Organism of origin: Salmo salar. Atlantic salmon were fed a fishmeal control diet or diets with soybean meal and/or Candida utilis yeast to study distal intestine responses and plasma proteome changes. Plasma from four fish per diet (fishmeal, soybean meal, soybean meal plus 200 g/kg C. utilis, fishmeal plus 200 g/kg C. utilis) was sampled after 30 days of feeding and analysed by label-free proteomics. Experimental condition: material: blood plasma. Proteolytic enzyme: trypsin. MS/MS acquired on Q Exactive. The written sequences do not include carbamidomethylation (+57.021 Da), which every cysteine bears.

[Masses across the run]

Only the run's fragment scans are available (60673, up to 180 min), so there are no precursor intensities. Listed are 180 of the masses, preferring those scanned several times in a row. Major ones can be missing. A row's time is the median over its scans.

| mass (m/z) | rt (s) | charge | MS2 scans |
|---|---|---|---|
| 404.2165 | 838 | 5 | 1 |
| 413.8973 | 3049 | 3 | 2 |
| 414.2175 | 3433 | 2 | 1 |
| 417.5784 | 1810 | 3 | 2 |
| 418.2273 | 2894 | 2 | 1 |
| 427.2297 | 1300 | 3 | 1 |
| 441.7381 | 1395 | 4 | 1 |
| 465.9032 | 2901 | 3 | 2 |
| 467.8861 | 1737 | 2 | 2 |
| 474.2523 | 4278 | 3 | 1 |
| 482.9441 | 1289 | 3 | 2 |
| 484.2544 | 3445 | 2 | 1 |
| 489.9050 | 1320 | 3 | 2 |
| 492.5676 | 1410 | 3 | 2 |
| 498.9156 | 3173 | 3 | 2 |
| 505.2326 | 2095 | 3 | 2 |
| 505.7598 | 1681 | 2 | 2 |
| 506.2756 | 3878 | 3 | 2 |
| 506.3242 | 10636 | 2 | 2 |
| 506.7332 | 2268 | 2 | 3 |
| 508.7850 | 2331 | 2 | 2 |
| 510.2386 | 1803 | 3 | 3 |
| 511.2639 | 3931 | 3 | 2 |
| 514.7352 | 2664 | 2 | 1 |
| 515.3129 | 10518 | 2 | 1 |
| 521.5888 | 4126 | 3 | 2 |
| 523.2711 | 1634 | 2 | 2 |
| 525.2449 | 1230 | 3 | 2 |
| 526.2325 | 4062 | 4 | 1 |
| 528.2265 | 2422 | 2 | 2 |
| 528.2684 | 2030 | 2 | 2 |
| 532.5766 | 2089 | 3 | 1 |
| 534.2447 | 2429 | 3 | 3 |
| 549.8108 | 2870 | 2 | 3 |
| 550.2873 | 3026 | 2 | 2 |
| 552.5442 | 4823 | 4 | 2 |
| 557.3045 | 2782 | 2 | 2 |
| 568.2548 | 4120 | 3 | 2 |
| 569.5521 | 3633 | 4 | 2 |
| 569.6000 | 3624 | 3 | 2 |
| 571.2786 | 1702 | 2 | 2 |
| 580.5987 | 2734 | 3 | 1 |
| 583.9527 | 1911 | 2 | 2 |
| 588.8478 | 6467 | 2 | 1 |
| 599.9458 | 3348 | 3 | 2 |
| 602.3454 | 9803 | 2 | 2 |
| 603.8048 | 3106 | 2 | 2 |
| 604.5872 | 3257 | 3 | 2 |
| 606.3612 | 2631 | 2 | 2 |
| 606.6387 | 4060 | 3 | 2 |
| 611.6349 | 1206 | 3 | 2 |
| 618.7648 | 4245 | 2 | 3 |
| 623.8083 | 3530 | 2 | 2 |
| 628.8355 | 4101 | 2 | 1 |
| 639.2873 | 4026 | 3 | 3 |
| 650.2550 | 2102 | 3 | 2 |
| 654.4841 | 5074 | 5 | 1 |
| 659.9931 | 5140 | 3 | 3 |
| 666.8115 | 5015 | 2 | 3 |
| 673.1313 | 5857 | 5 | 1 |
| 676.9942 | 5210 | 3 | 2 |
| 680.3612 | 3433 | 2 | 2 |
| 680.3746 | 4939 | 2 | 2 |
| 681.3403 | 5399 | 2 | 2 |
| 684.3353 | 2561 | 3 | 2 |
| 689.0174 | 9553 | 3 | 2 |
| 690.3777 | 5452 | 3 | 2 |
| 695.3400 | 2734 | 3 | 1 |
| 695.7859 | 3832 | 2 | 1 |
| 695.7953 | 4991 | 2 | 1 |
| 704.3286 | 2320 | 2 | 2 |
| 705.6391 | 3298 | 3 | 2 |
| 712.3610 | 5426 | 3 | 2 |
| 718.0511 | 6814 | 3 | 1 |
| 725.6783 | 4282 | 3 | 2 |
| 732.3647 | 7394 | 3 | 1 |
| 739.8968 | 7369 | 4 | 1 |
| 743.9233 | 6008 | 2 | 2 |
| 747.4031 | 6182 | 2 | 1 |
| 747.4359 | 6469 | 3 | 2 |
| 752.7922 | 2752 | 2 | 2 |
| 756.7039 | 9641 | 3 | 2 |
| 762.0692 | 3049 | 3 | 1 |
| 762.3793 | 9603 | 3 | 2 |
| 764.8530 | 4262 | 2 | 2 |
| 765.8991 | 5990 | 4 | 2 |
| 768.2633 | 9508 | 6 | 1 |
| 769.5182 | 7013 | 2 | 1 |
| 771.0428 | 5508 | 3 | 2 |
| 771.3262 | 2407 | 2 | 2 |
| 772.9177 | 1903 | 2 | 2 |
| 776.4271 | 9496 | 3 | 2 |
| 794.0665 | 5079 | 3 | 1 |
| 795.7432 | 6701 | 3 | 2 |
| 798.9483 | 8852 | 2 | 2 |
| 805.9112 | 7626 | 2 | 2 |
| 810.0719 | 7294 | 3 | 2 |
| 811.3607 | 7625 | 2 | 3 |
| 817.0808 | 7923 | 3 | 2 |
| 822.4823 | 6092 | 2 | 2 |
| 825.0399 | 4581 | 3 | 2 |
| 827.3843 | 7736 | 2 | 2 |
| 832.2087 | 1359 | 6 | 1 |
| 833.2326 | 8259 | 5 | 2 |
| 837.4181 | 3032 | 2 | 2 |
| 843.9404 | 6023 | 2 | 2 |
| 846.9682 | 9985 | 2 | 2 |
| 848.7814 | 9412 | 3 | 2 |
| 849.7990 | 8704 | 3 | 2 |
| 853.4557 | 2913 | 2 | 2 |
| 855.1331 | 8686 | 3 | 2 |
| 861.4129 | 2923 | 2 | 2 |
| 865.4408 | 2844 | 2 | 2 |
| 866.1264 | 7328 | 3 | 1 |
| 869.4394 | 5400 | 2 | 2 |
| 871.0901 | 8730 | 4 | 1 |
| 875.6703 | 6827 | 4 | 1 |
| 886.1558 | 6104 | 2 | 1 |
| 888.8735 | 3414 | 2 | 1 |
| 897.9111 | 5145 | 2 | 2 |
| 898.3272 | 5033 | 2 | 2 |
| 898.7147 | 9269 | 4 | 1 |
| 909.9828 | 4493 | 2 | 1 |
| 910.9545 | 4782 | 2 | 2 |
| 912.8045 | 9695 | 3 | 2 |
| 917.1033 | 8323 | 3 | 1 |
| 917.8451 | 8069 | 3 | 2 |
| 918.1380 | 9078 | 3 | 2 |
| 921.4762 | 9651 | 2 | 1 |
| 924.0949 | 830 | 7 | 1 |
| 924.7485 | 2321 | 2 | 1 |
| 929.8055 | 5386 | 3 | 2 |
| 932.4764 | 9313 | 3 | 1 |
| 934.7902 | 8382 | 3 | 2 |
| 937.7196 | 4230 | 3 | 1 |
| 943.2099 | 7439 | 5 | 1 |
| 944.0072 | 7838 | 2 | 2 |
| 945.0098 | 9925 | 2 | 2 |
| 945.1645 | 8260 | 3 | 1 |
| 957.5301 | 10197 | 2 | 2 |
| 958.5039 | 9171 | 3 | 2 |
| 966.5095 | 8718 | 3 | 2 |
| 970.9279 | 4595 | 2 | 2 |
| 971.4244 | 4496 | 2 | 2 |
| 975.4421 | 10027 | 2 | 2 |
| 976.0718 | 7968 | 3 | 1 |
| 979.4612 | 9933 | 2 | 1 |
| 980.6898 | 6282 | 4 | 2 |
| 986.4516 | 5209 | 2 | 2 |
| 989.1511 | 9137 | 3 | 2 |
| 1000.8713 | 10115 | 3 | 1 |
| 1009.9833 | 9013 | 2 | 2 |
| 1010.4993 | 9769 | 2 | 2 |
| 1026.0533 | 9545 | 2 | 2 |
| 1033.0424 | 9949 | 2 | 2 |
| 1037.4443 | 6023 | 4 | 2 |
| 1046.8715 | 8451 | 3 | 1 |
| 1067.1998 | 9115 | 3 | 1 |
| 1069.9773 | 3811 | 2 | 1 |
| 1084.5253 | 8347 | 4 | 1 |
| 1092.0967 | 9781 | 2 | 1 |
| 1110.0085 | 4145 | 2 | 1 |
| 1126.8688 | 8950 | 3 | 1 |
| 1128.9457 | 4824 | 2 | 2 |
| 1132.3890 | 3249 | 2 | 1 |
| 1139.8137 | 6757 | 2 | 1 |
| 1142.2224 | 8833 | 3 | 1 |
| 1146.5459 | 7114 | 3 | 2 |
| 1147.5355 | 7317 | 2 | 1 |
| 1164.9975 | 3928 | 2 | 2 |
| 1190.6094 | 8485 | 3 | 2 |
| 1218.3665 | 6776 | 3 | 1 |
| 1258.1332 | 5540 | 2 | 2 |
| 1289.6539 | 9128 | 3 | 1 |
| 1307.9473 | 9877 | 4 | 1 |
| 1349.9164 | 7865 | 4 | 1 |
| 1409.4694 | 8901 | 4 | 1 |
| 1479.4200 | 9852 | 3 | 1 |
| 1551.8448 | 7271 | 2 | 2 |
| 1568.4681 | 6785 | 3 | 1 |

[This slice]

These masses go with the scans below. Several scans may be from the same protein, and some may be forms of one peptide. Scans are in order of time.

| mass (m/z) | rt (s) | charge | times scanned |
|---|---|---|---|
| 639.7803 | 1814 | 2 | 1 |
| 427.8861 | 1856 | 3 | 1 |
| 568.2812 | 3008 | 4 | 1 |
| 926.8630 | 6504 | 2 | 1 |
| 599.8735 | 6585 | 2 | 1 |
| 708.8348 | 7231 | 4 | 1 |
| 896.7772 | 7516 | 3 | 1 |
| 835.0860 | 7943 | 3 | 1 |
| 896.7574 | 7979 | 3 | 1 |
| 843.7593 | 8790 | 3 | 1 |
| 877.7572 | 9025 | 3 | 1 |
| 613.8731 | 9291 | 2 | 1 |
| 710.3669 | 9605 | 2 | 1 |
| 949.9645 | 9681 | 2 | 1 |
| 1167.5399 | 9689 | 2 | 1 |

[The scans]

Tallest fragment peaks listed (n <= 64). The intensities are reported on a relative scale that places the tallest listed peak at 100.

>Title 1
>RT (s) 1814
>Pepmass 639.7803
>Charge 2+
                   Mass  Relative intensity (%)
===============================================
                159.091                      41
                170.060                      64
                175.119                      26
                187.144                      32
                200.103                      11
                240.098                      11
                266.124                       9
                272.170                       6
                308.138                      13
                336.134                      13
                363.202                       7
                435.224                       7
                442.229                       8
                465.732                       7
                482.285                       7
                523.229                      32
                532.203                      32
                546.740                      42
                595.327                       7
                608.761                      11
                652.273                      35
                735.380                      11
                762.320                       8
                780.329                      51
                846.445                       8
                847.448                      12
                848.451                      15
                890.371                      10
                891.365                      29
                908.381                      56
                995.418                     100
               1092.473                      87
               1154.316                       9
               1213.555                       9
Call: WPSQQECTSR
Reliability: 99%
Fragment ions:
mz,ion
159.09,imm. W
175.12,y1+
363.20,y3+
523.23,y4+
546.74,y9++
652.27,y5+
762.32,y6-H2O+
780.33,y6+
890.37,y7-H2O+
891.37,y7-NH3+
908.38,y7+
995.42,y8+
1092.47,y9+

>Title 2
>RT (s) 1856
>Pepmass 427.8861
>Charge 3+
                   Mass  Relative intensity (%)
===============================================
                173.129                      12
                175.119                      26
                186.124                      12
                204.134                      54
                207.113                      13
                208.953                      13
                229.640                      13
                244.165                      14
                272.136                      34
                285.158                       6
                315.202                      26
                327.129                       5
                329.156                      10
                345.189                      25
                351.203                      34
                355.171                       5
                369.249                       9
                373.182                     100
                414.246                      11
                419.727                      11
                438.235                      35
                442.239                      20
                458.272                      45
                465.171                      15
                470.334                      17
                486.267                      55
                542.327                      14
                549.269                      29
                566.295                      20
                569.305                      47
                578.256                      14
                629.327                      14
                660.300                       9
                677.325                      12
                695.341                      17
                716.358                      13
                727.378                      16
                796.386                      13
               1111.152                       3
Call: RDTITEQSFGK
Reliability: 99%
Fragment ions:
mz,ion
186.12,y2-H2O+
204.13,y2+
272.14,b2+
285.16,b5-H2O++
345.19,a3+
351.20,y3+
355.17,b3-H2O+
373.18,b3+
438.24,y4+
458.27,a4+
486.27,b4+
549.27,y5-NH3+
566.30,y5+
569.31,b5-H2O+
677.33,y6-H2O+
695.34,y6+
716.36,b6+
796.39,y7+

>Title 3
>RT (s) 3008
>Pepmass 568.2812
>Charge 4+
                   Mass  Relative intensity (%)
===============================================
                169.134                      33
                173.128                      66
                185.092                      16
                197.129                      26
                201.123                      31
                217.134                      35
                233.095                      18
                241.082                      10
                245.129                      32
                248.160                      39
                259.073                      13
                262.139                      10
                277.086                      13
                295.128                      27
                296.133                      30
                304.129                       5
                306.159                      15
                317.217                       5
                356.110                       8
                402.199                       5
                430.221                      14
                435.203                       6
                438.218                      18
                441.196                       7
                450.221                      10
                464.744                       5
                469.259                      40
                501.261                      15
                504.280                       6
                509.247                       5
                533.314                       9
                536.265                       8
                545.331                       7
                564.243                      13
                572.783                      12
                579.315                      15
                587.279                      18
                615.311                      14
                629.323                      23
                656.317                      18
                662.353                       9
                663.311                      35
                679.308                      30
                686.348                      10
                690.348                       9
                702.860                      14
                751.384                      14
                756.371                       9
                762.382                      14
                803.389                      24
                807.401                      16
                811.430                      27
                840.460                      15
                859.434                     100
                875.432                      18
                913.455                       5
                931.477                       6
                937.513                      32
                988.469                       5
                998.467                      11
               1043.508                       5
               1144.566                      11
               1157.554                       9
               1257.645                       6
Call: GLEEDITSIHQDKPSDQTQK picked at isotope +1
Reliability: 80%
Fragment ions:
mz,ion
402.20,y7++
504.28,y4+
656.32,y11++
756.37,y13++
803.39,y7+
931.48,y8+
1157.55,y10-NH3+

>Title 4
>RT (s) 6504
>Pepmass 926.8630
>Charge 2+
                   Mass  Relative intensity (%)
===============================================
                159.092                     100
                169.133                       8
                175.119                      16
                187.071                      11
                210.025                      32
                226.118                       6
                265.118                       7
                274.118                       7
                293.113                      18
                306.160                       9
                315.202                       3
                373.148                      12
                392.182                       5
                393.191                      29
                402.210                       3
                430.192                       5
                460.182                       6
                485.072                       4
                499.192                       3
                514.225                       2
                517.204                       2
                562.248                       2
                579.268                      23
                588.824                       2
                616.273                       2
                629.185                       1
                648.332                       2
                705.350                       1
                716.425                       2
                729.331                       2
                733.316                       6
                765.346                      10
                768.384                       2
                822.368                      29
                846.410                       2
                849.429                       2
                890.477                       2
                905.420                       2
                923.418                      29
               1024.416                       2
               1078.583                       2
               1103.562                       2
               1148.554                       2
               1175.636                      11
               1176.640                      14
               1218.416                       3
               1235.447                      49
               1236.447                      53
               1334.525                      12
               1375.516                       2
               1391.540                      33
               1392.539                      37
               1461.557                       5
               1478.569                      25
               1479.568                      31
Call: unidentified

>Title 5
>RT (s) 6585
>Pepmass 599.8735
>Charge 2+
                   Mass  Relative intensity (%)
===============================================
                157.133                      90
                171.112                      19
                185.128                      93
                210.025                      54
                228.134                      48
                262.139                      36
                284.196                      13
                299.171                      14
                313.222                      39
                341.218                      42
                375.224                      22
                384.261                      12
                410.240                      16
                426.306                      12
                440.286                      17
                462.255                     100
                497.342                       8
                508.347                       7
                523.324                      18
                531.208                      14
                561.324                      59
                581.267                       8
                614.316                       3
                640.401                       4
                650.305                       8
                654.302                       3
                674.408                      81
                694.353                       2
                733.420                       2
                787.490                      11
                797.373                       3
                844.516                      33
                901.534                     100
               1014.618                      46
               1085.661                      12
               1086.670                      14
Call: LALGGILVSLDK
Reliability: 99%
Fragment ions:
mz,ion
157.13,a2+
171.11,internal LG
185.13,b2+
228.13,internal LGG
262.14,y2+
284.20,internal GIL
299.17,internal ALGG
341.22,internal LGGI
375.22,y3+
462.26,y4+
561.32,y5+
674.41,y6+
787.49,y7+
844.52,y8+
901.53,y9+
1014.62,y10+
1085.66,y11+
1086.67,y11+ iso1

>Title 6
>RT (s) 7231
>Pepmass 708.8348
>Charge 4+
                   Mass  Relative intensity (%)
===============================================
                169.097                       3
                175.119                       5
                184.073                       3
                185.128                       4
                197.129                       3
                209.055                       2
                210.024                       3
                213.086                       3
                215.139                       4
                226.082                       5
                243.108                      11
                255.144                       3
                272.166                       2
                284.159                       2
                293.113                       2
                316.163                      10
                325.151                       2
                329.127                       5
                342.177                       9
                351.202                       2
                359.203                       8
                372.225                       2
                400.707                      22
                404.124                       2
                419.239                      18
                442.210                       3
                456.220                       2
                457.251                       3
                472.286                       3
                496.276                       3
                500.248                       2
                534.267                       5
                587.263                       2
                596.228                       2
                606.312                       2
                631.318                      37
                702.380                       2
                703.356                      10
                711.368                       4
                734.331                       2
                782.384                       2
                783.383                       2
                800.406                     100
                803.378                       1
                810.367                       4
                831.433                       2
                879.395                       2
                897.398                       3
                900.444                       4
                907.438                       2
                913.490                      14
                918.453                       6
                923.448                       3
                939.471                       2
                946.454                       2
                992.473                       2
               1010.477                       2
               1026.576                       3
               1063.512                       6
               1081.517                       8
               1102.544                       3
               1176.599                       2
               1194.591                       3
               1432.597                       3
Call: NQVNMDIDDTHLTFEIDSIPDFPR
Reliability: 90%
Fragment ions:
mz,ion
175.12,y1+
226.08,b2-NH3+
243.11,b2+
255.14,y2-NH3+
316.16,y5++
325.15,b3-NH3+
342.18,b3+
419.24,y3+
456.22,b4+
534.27,y4+
587.26,b5+
631.32,y5+
831.43,y7+
946.45,y8+

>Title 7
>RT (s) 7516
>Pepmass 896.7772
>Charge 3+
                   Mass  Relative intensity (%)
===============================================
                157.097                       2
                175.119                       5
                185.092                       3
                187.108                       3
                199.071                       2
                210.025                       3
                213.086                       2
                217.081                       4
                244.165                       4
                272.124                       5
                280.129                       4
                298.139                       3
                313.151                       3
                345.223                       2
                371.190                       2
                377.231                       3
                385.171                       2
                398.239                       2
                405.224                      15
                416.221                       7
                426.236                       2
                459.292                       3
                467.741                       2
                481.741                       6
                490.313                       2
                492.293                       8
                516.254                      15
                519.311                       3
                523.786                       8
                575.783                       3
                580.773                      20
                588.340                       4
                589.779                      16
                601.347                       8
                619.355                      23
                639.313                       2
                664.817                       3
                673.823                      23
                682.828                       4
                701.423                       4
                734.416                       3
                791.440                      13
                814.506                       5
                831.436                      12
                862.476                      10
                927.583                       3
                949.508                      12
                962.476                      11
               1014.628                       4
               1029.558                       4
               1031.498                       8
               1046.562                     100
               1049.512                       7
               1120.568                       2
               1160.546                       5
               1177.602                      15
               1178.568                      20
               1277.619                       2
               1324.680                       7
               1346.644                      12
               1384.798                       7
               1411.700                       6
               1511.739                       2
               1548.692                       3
Call: unknown

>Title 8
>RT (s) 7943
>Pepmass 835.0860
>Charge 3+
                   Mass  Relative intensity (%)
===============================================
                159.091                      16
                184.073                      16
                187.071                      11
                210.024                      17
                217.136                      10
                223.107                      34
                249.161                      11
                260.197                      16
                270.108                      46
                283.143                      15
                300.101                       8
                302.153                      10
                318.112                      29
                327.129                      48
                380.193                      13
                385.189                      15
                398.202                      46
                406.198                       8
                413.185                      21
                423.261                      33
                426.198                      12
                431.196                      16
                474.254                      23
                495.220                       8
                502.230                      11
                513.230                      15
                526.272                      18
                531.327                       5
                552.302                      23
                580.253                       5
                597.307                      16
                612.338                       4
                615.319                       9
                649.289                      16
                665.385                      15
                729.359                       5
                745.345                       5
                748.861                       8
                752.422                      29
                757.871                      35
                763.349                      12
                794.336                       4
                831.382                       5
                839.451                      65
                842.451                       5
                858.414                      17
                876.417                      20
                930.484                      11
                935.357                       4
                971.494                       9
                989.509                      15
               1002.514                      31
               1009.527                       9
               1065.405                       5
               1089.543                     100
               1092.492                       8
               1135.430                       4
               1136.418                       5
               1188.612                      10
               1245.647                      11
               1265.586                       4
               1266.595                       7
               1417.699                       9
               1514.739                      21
Call: EGMILAFGGLPGDGVSYSSIEYLK
Reliability: 99%
Fragment ions:
mz,ion
187.07,b2+
260.20,y2+
270.11,internal PGD
300.10,b3-H2O+
302.15,internal GMI
318.11,b3+
327.13,internal PGDG
406.20,internal IEY
413.19,b4-H2O+
423.26,y3+
426.20,internal PGDGV
431.20,b4+
513.23,internal PGDGVS
526.27,b5-H2O+
552.30,y4+
597.31,b6-H2O+
615.32,b6+
665.39,y5+
748.86,y14-H2O++
752.42,y6+
757.87,y14++
839.45,y7+
858.41,b9-H2O+
876.42,b9+
971.49,b10-H2O+
989.51,b10+
1002.51,y8+
1089.54,y9+
1188.61,y10+
1245.65,y11+
1417.70,y13+
1514.74,y14+

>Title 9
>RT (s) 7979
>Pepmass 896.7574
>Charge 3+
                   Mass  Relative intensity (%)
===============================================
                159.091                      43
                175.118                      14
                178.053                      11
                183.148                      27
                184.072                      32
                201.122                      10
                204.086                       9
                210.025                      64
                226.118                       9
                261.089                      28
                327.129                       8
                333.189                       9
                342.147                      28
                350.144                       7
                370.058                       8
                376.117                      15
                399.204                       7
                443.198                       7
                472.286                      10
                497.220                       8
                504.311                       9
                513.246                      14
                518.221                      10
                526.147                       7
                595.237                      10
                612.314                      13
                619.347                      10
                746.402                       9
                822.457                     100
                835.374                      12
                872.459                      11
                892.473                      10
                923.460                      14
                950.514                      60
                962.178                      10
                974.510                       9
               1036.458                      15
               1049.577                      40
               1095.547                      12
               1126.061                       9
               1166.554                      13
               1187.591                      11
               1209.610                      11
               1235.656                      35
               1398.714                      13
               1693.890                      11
Call: [Gln->pyro-Glu]-QVMEDQEGSGVFYWVQPLVNSHR
Reliability: 99%
Fragment ions:
mz,ion
159.09,imm. W
175.12,y1+
226.12,internal QP
261.09,internal ME
342.15,b3+
376.12,internal MED
399.20,y3+
513.25,y4+
612.31,y5+
822.46,y7+
923.46,y16++
950.51,y8+
1049.58,y9+
1235.66,y10+
1398.71,y11+

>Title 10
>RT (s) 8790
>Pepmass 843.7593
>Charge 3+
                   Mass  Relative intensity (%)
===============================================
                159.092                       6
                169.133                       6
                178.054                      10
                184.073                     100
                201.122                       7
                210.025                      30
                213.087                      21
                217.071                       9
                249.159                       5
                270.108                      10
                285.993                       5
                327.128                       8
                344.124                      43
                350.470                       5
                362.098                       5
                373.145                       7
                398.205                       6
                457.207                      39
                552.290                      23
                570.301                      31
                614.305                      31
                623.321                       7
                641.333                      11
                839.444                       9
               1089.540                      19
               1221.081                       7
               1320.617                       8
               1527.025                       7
Call: [Delta:H(2)C(2)]-EGMILAFGGLPGDGVSYSSIEYLK
Reliability: 40%
Fragment ions:
mz,ion
201.12,internal SI
213.09,b2+
270.11,internal PGD
327.13,internal PGDG
344.12,b3+
457.21,b4+
552.29,b5-H2O+
570.30,b5+
614.31,y11-H2O++
623.32,y11++
641.33,b6+
839.44,y7+
1089.54,y9+

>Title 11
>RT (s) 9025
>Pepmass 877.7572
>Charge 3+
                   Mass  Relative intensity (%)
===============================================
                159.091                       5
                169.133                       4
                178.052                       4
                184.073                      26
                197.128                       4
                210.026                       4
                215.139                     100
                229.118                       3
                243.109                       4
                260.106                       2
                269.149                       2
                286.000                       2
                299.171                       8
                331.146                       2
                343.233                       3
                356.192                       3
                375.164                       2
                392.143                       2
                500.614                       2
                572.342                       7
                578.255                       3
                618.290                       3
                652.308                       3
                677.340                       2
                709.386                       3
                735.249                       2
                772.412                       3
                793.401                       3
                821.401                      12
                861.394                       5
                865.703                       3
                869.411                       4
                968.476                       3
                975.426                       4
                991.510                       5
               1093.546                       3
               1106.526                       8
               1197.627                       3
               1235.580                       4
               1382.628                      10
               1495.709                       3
Call: YREVCLGIDEFINQITTFGCPV
Reliability: 90%
Fragment ions:
mz,ion
197.13,y2-H2O+
215.14,y2+
229.12,internal EV
243.11,internal NQ
260.11,internal VC
331.15,internal CLG
356.19,internal INQ
375.16,y3+
392.14,internal DEF
618.29,b10++
793.40,a6+
821.40,b6+
861.39,b7-NH3+
869.41,b14++
991.51,b8+
1106.53,b9+
1235.58,b10+
1382.63,b11+
1495.71,b12+

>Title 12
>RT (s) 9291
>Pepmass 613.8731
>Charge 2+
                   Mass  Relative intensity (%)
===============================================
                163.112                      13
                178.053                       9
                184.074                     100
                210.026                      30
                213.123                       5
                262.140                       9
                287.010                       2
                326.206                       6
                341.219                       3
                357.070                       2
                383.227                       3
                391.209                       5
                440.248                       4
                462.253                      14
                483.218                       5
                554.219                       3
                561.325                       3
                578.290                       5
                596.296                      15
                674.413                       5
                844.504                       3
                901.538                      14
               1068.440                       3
Compared with scan 5, the neutral mass is about 28.00 Da heavier. The peaks in common include that scan's y2+, y4+, y5+, y6+, y8+ and y9+. Moved by the same mass: scan 5's b2+ to 213.12.
Call: [Formyl]-LALGGILVSLDK
Reliability: 90%
Fragment ions:
mz,ion
213.12,b2+
262.14,y2+
326.21,b3+
341.22,internal LGGI
383.23,b4+
440.25,b5+
462.25,y4+
561.33,y5+
674.41,y6+
844.50,y8+
901.54,y9+

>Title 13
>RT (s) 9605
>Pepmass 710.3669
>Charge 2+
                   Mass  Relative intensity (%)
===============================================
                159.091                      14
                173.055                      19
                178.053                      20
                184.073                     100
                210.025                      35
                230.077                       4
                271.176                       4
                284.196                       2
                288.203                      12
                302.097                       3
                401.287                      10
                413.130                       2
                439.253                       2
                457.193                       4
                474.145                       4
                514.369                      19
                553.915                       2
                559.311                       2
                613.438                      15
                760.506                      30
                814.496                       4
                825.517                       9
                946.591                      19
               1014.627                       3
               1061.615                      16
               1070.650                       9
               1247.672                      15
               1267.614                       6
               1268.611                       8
Call: [Carbamyl]-EGEDWFVLILR
Reliability: 90%
Fragment ions:
mz,ion
159.09,imm. W
173.06,b1+
230.08,b2+
271.18,y2-NH3+
288.20,y2+
302.10,internal GED
401.29,y3+
474.15,b4+
514.37,y4+
613.44,y5+
760.51,y6+
946.59,y7+
1061.62,y8+
1247.67,y10+

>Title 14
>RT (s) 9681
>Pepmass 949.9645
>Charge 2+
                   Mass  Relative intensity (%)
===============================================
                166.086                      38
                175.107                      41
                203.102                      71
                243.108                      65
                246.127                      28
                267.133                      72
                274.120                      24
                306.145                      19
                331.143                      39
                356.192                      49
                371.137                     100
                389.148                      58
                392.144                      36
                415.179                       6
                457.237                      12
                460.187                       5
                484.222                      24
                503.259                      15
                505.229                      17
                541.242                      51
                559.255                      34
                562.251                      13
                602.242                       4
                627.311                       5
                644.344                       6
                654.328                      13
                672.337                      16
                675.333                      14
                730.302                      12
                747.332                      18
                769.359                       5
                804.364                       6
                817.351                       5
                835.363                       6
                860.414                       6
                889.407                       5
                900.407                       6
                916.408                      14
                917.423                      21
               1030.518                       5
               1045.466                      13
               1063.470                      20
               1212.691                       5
Call: EVCLGIDEFINQITTF
Reliability: 90%
Fragment ions:
mz,ion
166.09,y1+
175.11,internal TT-CO
203.10,internal TT
243.11,internal NQ
246.13,internal CL-CO
267.13,y2+
274.12,internal CL
331.14,internal CLG
356.19,internal INQ
371.14,b3-H2O+
389.15,b3+
392.14,internal DEF
415.18,internal GIDE
457.24,internal NQIT
484.22,b4-H2O+
503.26,internal FINQ
505.23,internal IDEF
541.24,b5-H2O+
559.26,b5+
644.34,a6+
654.33,b6-H2O+
672.34,b6+
769.36,b7-H2O+
916.41,b8+
1045.47,b9-H2O+
1063.47,b9+

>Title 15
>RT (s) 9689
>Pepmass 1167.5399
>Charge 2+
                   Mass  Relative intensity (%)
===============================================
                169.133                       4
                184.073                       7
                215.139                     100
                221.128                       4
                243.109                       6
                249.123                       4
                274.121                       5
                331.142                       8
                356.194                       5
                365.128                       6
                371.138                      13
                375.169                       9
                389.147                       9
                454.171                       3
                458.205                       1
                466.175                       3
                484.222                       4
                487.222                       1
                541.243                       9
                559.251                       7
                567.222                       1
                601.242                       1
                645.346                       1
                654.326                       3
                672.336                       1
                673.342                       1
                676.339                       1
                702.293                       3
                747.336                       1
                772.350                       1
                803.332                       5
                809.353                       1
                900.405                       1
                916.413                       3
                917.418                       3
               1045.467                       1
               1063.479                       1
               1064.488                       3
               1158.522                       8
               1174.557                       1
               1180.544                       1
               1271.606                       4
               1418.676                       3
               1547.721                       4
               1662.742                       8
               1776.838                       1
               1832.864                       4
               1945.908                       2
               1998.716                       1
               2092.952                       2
Call: unidentified

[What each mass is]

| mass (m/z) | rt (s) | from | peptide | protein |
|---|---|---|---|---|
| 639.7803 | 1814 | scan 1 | WPSQQECTSR | Complement C3 (A0A1S3QRL5) |
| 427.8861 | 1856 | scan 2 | RDTITEQSFGK | shbg |
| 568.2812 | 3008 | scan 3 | GLEEDITSIHQDKPSDQTQK picked at isotope +1 (uncertain) | si:ch211-194m7.8, if the peptide is right |
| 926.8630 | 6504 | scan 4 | unknown | - |
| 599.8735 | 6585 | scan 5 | LALGGILVSLDK | shbg |
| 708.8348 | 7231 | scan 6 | NQVNMDIDDTHLTFEIDSIPDFPR | shbg |
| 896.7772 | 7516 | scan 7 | unknown | - |
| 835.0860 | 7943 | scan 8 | EGMILAFGGLPGDGVSYSSIEYLK | shbg |
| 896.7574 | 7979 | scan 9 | [Gln->pyro-Glu]-QVMEDQEGSGVFYWVQPLVNSHR | si:ch211-194m7.8 |
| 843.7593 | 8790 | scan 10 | [Delta:H(2)C(2)]-EGMILAFGGLPGDGVSYSSIEYLK (only a guess) | shbg, if the peptide is right |
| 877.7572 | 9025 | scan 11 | YREVCLGIDEFINQITTFGCPV | Complement C3 (A0A1S3QRL5) |
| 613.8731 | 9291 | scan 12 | [Formyl]-LALGGILVSLDK | shbg |
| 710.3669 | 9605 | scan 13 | [Carbamyl]-EGEDWFVLILR | shbg |
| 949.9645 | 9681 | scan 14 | EVCLGIDEFINQITTF | Complement C3 (A0A1S3QRL5) |
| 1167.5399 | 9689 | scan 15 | unknown | - |

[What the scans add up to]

- Scans 1, 11 and 14: 3 peptides of Complement C3 (LOC106595495, A0A1S3QRL5). These scans cover residues 1632-1641 and 1643-1664 of its 1664 residues.
- Scans 2, 5, 6, 8, 12 and 13: 5 peptides of Sex hormone-binding globulin (shbg, A0A1S3N6W1). These scans cover residues 90-100, 169-180, 295-305, 313-336 and 340-363 of its 397 residues. Scan 10 may belong here too.